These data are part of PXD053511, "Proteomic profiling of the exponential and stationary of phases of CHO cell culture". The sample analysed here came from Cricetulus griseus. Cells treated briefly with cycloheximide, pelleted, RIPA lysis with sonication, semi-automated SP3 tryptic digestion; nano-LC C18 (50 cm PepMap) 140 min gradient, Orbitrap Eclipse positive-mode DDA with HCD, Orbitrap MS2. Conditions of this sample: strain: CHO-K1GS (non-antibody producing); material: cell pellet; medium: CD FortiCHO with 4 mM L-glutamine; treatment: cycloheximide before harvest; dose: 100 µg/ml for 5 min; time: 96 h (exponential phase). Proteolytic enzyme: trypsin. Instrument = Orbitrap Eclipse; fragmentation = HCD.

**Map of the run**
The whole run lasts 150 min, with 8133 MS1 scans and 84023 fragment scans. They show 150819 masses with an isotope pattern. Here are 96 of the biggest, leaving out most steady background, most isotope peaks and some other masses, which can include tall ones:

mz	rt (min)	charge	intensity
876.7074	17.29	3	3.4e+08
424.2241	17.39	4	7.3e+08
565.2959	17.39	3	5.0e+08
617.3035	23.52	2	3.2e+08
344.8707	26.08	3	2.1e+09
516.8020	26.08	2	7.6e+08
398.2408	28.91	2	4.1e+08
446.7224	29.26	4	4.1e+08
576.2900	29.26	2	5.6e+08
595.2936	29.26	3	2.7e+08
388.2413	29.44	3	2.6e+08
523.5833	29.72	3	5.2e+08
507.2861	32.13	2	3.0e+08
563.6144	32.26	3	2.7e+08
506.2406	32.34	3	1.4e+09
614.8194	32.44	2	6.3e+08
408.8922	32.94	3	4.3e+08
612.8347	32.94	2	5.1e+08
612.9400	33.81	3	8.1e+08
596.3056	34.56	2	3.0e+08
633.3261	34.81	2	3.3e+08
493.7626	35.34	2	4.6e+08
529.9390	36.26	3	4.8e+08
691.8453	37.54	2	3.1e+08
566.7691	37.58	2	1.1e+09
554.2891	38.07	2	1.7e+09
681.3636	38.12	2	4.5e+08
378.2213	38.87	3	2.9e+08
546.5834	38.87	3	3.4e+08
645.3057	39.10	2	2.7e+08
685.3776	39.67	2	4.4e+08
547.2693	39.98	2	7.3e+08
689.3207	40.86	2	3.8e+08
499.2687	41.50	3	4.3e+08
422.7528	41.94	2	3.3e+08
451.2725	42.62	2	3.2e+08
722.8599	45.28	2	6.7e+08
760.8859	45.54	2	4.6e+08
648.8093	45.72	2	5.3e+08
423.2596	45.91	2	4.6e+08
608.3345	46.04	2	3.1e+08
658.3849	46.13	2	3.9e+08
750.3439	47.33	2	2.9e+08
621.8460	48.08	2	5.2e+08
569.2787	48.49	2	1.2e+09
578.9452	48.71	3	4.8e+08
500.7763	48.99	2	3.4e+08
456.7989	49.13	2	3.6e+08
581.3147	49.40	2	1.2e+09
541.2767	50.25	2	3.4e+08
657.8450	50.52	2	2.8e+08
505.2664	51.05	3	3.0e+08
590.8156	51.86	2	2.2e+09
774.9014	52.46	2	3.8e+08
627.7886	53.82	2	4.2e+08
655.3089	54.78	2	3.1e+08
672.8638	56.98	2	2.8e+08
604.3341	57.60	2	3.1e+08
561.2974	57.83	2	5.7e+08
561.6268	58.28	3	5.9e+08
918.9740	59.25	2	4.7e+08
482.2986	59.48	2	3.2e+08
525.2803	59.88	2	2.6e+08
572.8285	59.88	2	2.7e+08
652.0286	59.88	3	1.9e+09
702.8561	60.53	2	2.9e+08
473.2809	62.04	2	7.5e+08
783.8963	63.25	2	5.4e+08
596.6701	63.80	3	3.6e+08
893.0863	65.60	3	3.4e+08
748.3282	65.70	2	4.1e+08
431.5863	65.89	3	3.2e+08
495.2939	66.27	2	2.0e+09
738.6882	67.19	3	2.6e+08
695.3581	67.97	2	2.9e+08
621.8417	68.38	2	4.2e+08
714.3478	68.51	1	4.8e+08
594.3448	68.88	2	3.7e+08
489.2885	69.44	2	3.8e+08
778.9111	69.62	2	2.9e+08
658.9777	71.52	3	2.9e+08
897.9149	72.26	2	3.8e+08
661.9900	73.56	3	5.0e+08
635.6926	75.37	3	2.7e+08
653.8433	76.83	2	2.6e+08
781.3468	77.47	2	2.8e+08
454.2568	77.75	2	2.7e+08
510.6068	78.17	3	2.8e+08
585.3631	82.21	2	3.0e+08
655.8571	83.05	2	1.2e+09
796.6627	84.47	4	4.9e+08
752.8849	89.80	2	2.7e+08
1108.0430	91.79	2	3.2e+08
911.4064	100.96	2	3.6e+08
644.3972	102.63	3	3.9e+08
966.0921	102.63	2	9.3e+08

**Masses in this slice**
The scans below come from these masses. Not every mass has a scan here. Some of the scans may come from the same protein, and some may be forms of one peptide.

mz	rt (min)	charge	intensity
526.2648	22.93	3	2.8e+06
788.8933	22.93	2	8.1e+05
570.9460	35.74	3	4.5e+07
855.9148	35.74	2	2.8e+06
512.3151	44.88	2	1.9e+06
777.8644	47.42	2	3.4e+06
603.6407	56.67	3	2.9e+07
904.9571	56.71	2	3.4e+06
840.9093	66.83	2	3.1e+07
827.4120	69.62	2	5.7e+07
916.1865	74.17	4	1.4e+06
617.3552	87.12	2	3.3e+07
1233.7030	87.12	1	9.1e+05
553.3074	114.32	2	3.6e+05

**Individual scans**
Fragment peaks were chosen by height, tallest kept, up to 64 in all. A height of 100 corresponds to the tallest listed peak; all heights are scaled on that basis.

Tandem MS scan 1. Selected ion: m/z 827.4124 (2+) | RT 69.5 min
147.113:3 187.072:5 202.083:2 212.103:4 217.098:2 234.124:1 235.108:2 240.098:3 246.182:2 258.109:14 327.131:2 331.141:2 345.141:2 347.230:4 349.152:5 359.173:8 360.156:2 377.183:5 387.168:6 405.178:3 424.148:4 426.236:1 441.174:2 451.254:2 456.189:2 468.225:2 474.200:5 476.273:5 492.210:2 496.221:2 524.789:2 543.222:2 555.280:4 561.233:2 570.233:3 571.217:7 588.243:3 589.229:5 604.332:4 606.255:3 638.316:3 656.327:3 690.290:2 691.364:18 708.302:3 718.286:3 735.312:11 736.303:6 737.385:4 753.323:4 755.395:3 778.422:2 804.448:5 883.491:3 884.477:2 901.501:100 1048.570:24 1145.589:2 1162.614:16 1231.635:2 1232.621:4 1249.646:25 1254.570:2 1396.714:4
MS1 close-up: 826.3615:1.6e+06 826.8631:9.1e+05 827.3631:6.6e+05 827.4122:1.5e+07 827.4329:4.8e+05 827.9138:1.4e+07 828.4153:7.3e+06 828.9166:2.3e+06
Leading candidate: EGAFSNFPISQETVK
Probability: 0.99
Peak identities:
147.113 y1
187.072 b2
202.083 int. SN
217.098 int. FS-H2O
235.108 int. FS
240.098 b3-H2O
246.182 y2
258.109 b3
327.131 int. SQE-H2O
331.141 int. FSN-H2O
345.141 int. SQE
347.230 y3
349.152 int. FSN
359.173 int. NFP
377.183 a4
387.168 b4-H2O
405.178 b4
426.236 int. PISQ
451.254 y8²⁺
474.200 b5-H2O
476.273 y4
492.210 b5
496.221 int. FSNF
524.789 y9²⁺
555.280 int. PISQE
588.243 b6-H2O
589.229 b6-NH3
604.332 y5
606.255 b6
656.327 int. PISQET
691.364 y6
735.312 b7-H2O
753.323 b7
804.448 y7
883.491 y8-H2O
884.477 y8-NH3
901.501 y8
1048.570 y9
1145.589 y10-NH3
1162.614 y10
1231.635 y11-H2O
1232.621 y11-NH3
1249.646 y11
1396.714 y12

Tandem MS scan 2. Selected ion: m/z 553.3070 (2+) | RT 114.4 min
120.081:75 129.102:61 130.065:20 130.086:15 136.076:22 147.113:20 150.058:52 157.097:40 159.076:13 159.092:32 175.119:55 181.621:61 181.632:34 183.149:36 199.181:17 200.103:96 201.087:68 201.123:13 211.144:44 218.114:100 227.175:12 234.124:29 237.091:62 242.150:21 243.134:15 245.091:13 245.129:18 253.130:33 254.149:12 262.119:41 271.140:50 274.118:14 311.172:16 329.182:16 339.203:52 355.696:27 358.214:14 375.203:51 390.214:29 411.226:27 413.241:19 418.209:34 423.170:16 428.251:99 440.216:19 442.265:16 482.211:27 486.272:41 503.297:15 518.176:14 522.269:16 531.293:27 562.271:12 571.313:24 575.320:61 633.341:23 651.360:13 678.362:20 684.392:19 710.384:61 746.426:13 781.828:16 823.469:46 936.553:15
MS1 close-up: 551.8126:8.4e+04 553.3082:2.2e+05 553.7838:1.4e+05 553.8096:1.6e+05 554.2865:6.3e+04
Leading candidate: GVNFLFPIQA
Probability: 0.99
Peak identities:
120.081 imm F
129.102 a2
157.097 b2
200.103 y2-H2O
201.087 y2-NH3
218.114 y2
253.130 b3-H2O
271.140 b3
339.203 int. PIQ
358.214 int. LFP
375.203 int. NFL
390.214 a4
411.226 y4-NH3
418.209 b4
428.251 y4
486.272 int. FPIQ
503.297 a5
522.269 int. NFLF
531.293 b5
575.320 y5
678.362 b6

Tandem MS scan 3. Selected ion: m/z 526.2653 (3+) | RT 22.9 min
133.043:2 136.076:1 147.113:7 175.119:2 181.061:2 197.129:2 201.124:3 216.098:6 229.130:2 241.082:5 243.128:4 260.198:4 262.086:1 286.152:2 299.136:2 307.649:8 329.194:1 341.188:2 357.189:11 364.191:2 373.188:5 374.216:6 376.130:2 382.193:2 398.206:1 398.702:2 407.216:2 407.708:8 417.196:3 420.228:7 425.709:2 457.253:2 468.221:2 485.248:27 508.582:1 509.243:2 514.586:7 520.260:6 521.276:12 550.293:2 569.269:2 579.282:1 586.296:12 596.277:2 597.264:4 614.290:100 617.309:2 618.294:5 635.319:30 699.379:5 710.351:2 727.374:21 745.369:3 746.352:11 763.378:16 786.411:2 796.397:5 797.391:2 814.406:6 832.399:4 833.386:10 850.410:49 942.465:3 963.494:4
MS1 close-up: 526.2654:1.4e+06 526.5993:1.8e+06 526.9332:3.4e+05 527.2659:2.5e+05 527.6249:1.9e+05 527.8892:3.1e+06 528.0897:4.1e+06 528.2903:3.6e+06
Leading candidate: REAQELSQNTC[Carbamidomethyl]IK
Probability: 0.99
Peak identities:
133.043 imm C(cam)
147.113 y1
201.124 int. LS
216.098 int. SQ
243.128 b4²⁺
260.198 y2
262.086 int. TC[Carbamidomethyl]
286.152 b2
299.136 b5-NH3²⁺
307.649 b5²⁺
329.194 a3
357.189 b3
364.191 b6²⁺
373.188 y6-H2O²⁺
376.130 int. NTC[Carbamidomethyl]
382.193 y6²⁺
398.702 b7-H2O²⁺
407.708 b7²⁺
417.196 y7-NH3²⁺
420.228 y3
425.709 y7²⁺
457.253 a4
468.221 b4-NH3
485.248 b4
520.260 precursor-H2O³⁺
521.276 y4
579.282 b10²⁺
586.296 a5
596.277 b5-H2O
597.264 b5-NH3
614.290 b5
617.309 y5-H2O
618.294 y5-NH3
635.319 y5
699.379 a6
710.351 b6-NH3
727.374 b6
745.369 y6-H2O
746.352 y6-NH3
763.378 y6
786.411 a7
796.397 b7-H2O
814.406 b7
832.399 y7-H2O
833.386 y7-NH3
850.410 y7
942.465 b8
963.494 y8

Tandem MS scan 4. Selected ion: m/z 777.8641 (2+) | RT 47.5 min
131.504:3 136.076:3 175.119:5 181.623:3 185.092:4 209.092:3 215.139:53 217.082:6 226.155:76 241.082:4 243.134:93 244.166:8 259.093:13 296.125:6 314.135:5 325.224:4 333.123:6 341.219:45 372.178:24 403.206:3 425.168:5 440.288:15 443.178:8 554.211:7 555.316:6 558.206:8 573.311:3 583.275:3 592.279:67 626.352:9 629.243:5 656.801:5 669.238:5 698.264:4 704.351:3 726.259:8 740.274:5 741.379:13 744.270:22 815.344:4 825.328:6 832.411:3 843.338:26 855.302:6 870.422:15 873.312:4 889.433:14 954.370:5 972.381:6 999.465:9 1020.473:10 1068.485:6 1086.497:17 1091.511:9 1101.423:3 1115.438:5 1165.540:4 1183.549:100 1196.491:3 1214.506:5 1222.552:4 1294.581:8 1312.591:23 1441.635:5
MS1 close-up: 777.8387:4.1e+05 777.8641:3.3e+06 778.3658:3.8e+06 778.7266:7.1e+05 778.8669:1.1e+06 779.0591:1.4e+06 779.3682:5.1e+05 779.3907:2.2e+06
Leading candidate: IEEPSEEDADVPKP
Probability: 0.99
Peak identities:
185.092 int. PS
215.139 a2
217.082 int. SE
226.155 y2-H2O
241.082 int. EE-H2O
243.134 b2
244.166 y2
259.093 int. EE
296.125 int. EPS-H2O
314.135 int. EPS
325.224 int. VPK
341.219 y3
372.178 b3
440.288 y4
443.178 int. EEPS
555.316 y5
558.206 int. PSEED
583.275 y11-H2O²⁺
592.279 y11²⁺
626.352 y6
629.243 int. PSEEDA
656.801 y12²⁺
741.379 y7
870.422 y8
999.465 y9
1068.485 y10-H2O
1086.497 y10
1115.438 b10
1165.540 y11-H2O
1183.549 y11
1196.491 b11-H2O
1214.506 b11
1294.581 y12-H2O
1312.591 y12
1441.635 y13

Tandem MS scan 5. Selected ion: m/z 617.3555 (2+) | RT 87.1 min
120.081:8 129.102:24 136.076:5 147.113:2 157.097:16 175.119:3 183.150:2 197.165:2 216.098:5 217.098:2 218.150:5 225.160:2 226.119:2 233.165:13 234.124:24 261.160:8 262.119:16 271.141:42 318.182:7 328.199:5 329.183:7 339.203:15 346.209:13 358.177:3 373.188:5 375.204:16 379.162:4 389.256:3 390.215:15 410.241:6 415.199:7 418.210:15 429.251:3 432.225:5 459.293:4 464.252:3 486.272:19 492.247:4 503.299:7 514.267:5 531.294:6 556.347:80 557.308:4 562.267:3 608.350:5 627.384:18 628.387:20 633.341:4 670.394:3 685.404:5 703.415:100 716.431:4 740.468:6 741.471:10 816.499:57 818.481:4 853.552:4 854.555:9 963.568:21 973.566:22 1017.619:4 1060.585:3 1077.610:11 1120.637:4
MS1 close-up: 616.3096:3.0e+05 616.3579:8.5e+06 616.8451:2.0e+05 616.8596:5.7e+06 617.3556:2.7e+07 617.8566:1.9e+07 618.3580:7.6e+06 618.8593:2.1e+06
Compared with scan 2, this peptide measures about 128.10 Da heavier. The peaks in common include scan 2's b2, b3, b4 and b5. Moved by the same mass: scan 2's y2 to 346.209 (y3 here), y4 to 556.347 (y5 here), y5 to 703.415 (y6 here).
Leading candidate: GVNFLFPIQAK
Probability: 0.99
Peak identities:
120.081 imm F
129.102 a2
147.113 y1
157.097 b2
218.150 y2
233.165 int. FL-CO
234.124 int. NF-CO
261.160 int. FL
262.119 int. NF
271.141 b3
328.199 y3-H2O
329.183 y3-NH3
339.203 int. PIQ
346.209 y3
375.204 int. NFL
390.215 a4
410.241 int. PIQA
418.210 b4
459.293 y4
486.272 int. FPIQ
503.299 a5
514.267 b5-NH3
531.294 b5
556.347 y5
608.350 precursor-H2O²⁺
703.415 y6
816.499 y7
963.568 y8
1060.585 y9-NH3
1077.610 y9
Another precursor seems to contribute: SGAYLIPLLER/2 at m/z 616.36, with y1 175.119, b3 216.098, b4 379.162, b5 492.247, y5 627.384, y6 740.468, y7 853.552

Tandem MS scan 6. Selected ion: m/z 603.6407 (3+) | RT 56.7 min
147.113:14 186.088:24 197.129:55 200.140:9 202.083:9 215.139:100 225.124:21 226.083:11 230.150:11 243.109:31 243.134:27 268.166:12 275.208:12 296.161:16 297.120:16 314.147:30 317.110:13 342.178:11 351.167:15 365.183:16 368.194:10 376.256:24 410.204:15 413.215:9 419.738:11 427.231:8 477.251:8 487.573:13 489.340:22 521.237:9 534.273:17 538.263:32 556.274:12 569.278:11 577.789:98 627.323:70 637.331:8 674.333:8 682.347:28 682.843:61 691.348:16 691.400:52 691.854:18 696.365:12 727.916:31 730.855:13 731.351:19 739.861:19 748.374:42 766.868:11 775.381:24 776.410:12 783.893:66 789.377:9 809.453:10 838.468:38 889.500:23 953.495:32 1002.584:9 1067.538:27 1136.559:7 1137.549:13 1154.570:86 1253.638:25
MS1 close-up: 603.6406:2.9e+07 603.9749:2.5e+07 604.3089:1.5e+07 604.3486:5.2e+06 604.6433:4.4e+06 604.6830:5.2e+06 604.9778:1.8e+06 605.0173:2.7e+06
Leading candidate: ELANQVSNDFSDITKK
Probability: 0.99
Peak identities:
147.113 y1
186.088 int. AN
202.083 int. SN
215.139 a2
225.124 b2-H2O
230.150 int. TK
243.109 int. NQ
243.134 b2
275.208 y2
296.161 b3-H2O
314.147 int. ANQ
317.110 int. SND
342.178 int. NQV
376.256 y3
410.204 b4-H2O
413.215 int. ANQV
419.738 y7²⁺
427.231 int. LANQ
477.251 y8²⁺
489.340 y4
534.273 y9²⁺
538.263 b5-H2O
556.274 b5
569.278 y10-NH3²⁺
577.789 y10²⁺
627.323 y11²⁺
637.331 b6-H2O
682.347 y12-H2O²⁺
682.843 y12-NH3²⁺
691.348 y12²⁺
691.400 y6
691.854 y12²⁺ iso1
739.861 y13-NH3²⁺
748.374 y13²⁺
775.381 y14-NH3²⁺
783.893 y14²⁺
838.468 y7
953.495 y8
1067.538 y9
1136.559 y10-H2O
1137.549 y10-NH3
1154.570 y10
1253.638 y11
Another precursor seems to contribute: DLKPQNLLIDDKGTIK/3 at m/z 604.35, with b6 696.365, b7 809.453, y8 889.500, y9 1002.584

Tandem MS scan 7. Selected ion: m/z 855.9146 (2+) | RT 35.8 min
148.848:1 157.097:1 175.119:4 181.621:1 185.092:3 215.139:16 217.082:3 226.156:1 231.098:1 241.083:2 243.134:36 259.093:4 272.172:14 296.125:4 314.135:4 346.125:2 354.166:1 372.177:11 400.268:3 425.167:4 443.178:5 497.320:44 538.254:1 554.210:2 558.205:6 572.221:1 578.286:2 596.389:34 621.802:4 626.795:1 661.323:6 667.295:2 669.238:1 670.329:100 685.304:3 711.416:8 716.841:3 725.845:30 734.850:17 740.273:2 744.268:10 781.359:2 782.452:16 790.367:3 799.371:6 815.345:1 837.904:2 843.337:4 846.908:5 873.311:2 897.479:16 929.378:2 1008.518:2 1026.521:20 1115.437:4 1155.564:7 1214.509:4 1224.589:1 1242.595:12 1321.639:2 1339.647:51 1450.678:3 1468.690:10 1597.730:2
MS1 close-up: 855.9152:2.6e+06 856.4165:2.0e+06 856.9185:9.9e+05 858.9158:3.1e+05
Against scan 4, this peptide measures about 156.10 Da heavier. Shared peaks include scan 4's b2, b3, b10 and b11. Shifted by that mass: scan 4's y2 to 400.268 (y3 here), y3 to 497.320 (y4 here), y4 to 596.389 (y5 here), y5 to 711.416 (y6 here), y6 to 782.452 (y7 here).
Leading candidate: IEEPSEEDADVPKPR
Probability: 0.99
Peak identities:
157.097 int. PS-CO
175.119 y1
185.092 int. PS
215.139 a2
217.082 int. SE
226.156 int. PK
231.098 int. EE-CO
241.083 int. EE-H2O
243.134 b2
259.093 int. EE
272.172 y2
296.125 int. EPS-H2O
314.135 int. EPS
346.125 int. SEE
354.166 b3-H2O
372.177 b3
400.268 y3
443.178 int. EEPS
497.320 y4
538.254 b5-H2O
558.205 int. PSEED
578.286 y10²⁺
596.389 y5
621.802 y11²⁺
661.323 y12-H2O²⁺
667.295 b6-H2O
670.329 y12²⁺
685.304 b6
711.416 y6
725.845 y13-H2O²⁺
734.850 y13²⁺
782.452 y7
790.367 y14-H2O²⁺
799.371 y14²⁺
846.908 precursor-H2O²⁺
897.479 y8
929.378 b8
1008.518 y9-H2O
1026.521 y9
1115.437 b10
1155.564 y10
1214.509 b11
1224.589 y11-H2O
1242.595 y11
1321.639 y12-H2O
1339.647 y12
1450.678 y13-H2O
1468.690 y13
1597.730 y14

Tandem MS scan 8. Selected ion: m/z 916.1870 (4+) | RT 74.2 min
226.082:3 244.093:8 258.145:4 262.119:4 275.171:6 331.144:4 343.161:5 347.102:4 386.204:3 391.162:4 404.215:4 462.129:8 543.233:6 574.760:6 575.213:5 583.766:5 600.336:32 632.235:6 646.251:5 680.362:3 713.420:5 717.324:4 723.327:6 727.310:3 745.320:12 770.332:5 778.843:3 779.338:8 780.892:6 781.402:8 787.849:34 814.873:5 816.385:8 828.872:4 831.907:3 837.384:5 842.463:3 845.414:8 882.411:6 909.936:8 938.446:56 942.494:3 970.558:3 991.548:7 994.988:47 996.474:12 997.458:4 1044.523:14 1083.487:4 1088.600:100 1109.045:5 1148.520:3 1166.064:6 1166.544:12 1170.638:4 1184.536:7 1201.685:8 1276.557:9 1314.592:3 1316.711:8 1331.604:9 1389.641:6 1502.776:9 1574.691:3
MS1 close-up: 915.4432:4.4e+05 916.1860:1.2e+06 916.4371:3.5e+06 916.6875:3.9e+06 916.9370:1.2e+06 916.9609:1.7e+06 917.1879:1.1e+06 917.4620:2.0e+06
Leading candidate: NGFSHPELNSTFNEVIGEESSSEAEKEIPVEQK
Probability: 0.99
Peak identities:
226.082 int. NE-H2O
244.093 int. NE
258.145 y2-NH3
262.119 int. FN
275.171 y2
343.161 int. NEV
386.204 y3-H2O
391.162 int. FNE
404.215 y3
543.233 b5
583.766 b11-H2O²⁺
600.336 y5
713.420 y6
723.327 b13²⁺
778.843 b14-H2O²⁺
779.338 b14-NH3²⁺
780.892 y14²⁺
787.849 b14²⁺
828.872 b15-NH3²⁺
837.384 b15²⁺
842.463 y7
845.414 y15²⁺
882.411 b8
909.936 y16²⁺
938.446 y17²⁺
970.558 y8
994.988 y18²⁺
1044.523 y19²⁺
1083.487 b10
1109.045 y20²⁺
1166.064 y21²⁺
1170.638 y10
1184.536 b11
1331.604 b12
1574.691 b14
Another precursor seems to contribute: AVC[Carbamidomethyl]GEDLPPLTYEQLK/2 at m/z 916.96, with b3 331.144, b6 632.235, y5 680.362, b7 745.320, y8 991.548, y9 1088.600, y10 1201.685, y11 1316.711, y13 1502.776

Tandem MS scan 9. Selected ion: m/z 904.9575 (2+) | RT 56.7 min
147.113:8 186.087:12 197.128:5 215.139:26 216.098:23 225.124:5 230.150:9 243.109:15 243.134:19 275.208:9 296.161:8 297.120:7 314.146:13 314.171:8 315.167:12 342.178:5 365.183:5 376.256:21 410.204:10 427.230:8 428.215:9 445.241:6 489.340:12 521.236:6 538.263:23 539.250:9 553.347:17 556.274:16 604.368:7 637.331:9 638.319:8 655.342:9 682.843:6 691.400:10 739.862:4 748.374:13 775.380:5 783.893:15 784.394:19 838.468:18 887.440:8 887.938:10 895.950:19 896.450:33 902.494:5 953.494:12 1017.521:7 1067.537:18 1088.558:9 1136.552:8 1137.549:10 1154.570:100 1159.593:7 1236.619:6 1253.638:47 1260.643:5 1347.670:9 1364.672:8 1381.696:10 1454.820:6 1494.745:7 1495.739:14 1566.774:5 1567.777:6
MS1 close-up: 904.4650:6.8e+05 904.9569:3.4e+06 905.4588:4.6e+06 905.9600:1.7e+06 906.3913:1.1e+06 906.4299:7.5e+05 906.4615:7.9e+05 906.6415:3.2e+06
Same neutral mass as scan 6, in a different charge state and at about the same time. Recurring here: scan 6's y6, y7, y8, y9, y10, y11, y13²⁺ and y14²⁺.
Leading candidate: ELANQVSNDFSDITKK
Probability: 0.99
Peak identities:
147.113 y1
186.087 int. AN
215.139 a2
225.124 b2-H2O
230.150 int. TK
243.109 int. NQ
243.134 b2
275.208 y2
296.161 b3-H2O
314.146 int. ANQ
314.171 b3
315.167 int. QVS
342.178 int. NQV
376.256 y3
410.204 b4-H2O
427.230 int. LANQ
428.215 b4
489.340 y4
538.263 b5-H2O
539.250 b5-NH3
556.274 b5
604.368 y5
637.331 b6-H2O
638.319 b6-NH3
655.342 b6
682.843 y12-NH3²⁺
691.400 y6
739.862 y13-NH3²⁺
748.374 y13²⁺
775.380 y14-NH3²⁺
783.893 y14²⁺
784.394 y14²⁺ iso1
838.468 y7
895.950 precursor-H2O²⁺
896.450 precursor-NH3²⁺
953.494 y8
1067.537 y9
1136.552 y10-H2O
1137.549 y10-NH3
1154.570 y10
1236.619 y11-NH3
1253.638 y11
1364.672 y12-NH3
1381.696 y12
1495.739 y13
1566.774 y14
1567.777 y14 iso1

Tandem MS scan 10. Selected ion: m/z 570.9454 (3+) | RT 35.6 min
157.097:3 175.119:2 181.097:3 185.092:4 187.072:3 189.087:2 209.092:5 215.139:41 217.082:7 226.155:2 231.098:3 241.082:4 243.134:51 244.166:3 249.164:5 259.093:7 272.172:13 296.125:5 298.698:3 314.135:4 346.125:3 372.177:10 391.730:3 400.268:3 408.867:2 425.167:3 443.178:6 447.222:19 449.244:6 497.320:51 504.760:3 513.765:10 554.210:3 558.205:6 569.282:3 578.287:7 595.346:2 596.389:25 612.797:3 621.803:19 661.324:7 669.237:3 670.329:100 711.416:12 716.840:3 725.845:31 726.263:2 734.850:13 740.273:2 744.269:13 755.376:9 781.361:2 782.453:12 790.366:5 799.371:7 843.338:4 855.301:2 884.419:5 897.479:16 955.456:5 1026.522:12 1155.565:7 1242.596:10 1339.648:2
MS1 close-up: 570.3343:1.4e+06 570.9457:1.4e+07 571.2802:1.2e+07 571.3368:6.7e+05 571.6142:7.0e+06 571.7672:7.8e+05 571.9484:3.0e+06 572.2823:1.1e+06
Same neutral mass as scan 7, in a different charge state and at about the same time. The peaks in common include that scan's y10, y10²⁺, y11, y11²⁺, y12, y12²⁺, y13²⁺ and y14²⁺.
Leading candidate: IEEPSEEDADVPKPR
Probability: 0.99
Peak identities:
157.097 int. PS-CO
175.119 y1
185.092 int. PS
187.072 int. DA
189.087 int. SE-CO
215.139 a2
217.082 int. SE
226.155 int. PK
231.098 int. EE-CO
241.082 int. EE-H2O
243.134 b2
249.164 y4²⁺
259.093 int. EE
272.172 y2
296.125 int. EPS-H2O
298.698 y5²⁺
314.135 int. EPS
346.125 int. SEE
372.177 b3
391.730 y7²⁺
400.268 y3
443.178 int. EEPS
447.222 y12³⁺
449.244 y8²⁺
497.320 y4
504.760 y9-H2O²⁺
513.765 y9²⁺
558.205 int. PSEED
569.282 y10-H2O²⁺
578.287 y10²⁺
596.389 y5
612.797 y11-H2O²⁺
621.803 y11²⁺
661.324 y12-H2O²⁺
670.329 y12²⁺
711.416 y6
725.845 y13-H2O²⁺
734.850 y13²⁺
782.453 y7
790.366 y14-H2O²⁺
799.371 y14²⁺
897.479 y8
1026.522 y9
1155.565 y10
1242.596 y11
1339.648 y12

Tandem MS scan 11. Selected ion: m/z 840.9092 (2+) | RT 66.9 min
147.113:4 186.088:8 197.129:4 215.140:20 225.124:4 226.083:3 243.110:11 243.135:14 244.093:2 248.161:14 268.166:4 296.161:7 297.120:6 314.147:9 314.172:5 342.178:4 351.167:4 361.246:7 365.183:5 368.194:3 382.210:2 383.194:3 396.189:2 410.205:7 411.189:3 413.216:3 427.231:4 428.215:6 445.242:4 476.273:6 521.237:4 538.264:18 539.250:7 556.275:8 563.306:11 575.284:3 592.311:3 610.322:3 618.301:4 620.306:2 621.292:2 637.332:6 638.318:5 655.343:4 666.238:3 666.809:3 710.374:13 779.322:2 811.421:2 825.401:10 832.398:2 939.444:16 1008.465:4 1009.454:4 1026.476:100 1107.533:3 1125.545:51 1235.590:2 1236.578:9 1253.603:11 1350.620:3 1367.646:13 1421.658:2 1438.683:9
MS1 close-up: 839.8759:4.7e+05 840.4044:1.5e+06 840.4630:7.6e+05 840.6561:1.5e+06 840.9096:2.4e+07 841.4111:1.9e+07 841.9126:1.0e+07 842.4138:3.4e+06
Relative to scan 6, the neutral mass is about 128.10 Da lighter. The peaks in common include that scan's b2, b5 and y1. Shifted by that mass: scan 6's y3 to 248.161 (y2 here), y4 to 361.246 (y3 here), y6 to 563.306 (y5 here), y7 to 710.374 (y6 here), y8 to 825.401 (y7 here).
Leading candidate: ELANQVSNDFSDITK
Probability: 0.99
Peak identities:
147.113 y1
186.088 int. AN
215.140 a2
225.124 b2-H2O
243.110 int. NQ
243.135 b2
248.161 y2
296.161 b3-H2O
314.147 int. ANQ
314.172 b3
342.178 int. NQV
361.246 y3
410.205 b4-H2O
411.189 b4-NH3
413.216 int. ANQV
427.231 int. LANQ
428.215 b4
476.273 y4
538.264 b5-H2O
539.250 b5-NH3
556.275 b5
563.306 y5
618.301 y11-H2O²⁺
637.332 b6-H2O
638.318 b6-NH3
655.343 b6
710.374 y6
825.401 y7
832.398 precursor-NH3²⁺
939.444 y8
1008.465 y9-H2O
1009.454 y9-NH3
1026.476 y9
1107.533 y10-H2O
1125.545 y10
1235.590 y11-H2O
1236.578 y11-NH3
1253.603 y11
1350.620 y12-NH3
1367.646 y12
1421.658 y13-NH3
1438.683 y13

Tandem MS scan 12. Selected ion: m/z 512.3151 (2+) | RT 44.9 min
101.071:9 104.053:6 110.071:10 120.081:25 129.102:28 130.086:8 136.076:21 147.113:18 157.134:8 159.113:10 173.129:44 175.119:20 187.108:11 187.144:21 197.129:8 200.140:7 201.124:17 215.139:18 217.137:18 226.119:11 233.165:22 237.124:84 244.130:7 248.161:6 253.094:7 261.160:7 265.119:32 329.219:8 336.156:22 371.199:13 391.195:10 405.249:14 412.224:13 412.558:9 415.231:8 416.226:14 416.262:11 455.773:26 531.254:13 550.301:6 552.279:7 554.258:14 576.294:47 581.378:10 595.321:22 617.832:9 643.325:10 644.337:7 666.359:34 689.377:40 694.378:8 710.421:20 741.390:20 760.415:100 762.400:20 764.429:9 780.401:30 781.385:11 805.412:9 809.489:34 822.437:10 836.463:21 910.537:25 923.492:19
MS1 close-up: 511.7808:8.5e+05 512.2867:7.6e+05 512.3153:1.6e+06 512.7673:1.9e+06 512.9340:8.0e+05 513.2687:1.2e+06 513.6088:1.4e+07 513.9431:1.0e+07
Leading candidate: ITVEHLAIK
Probability: 0.99
Peak identities:
110.071 imm H
129.102 y1-H2O
130.086 y1-NH3
147.113 y1
187.144 a2
197.129 b2-H2O
215.139 b2
405.249 y7²⁺
455.773 y8²⁺
581.378 y5
710.421 y6
764.429 b7
809.489 y7
910.537 y8

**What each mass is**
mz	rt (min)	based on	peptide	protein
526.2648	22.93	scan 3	REAQELSQNTC[Carbamidomethyl]IK	Nucleolar RNA helicase 2 (A0A8C2MB35)
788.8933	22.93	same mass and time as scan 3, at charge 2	REAQELSQNTC[Carbamidomethyl]IK	Nucleolar RNA helicase 2 (A0A8C2MB35)
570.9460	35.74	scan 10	IEEPSEEDADVPKPR	Nucleolar RNA helicase 2 (A0A8C2MB35)
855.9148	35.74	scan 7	IEEPSEEDADVPKPR	Nucleolar RNA helicase 2 (A0A8C2MB35)
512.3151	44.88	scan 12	ITVEHLAIK	Nucleolar RNA helicase 2 (A0A8C2MB35)
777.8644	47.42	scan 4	IEEPSEEDADVPKP	Nucleolar RNA helicase 2 (A0A8C2MB35)
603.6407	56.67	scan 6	ELANQVSNDFSDITKK	Nucleolar RNA helicase 2 (A0A8C2MB35)
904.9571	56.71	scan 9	ELANQVSNDFSDITKK	Nucleolar RNA helicase 2 (A0A8C2MB35)
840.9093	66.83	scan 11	ELANQVSNDFSDITK	Nucleolar RNA helicase 2 (A0A8C2MB35)
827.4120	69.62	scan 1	EGAFSNFPISQETVK	Nucleolar RNA helicase 2 (A0A8C2MB35)
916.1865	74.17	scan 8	NGFSHPELNSTFNEVIGEESSSEAEKEIPVEQK	Nucleolar RNA helicase 2 (A0A8C2MB35)
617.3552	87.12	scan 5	GVNFLFPIQAK	Nucleolar RNA helicase 2 (A0A8C2MB35)
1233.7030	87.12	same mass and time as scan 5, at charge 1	GVNFLFPIQAK	Nucleolar RNA helicase 2 (A0A8C2MB35)
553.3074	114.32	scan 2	GVNFLFPIQA	Nucleolar RNA helicase 2 (A0A8C2MB35)

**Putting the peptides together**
- Scans 1, 2, 3, 4, 5, 6, 7, 8, 9, 10, 11 and 12: 10 peptides of Nucleolar RNA helicase 2 (LOC100774208, A0A8C2MB35). These scans cover residues 112-126, 147-194, 200-210, 266-281, 404-412 and 444-456 of its 772 residues.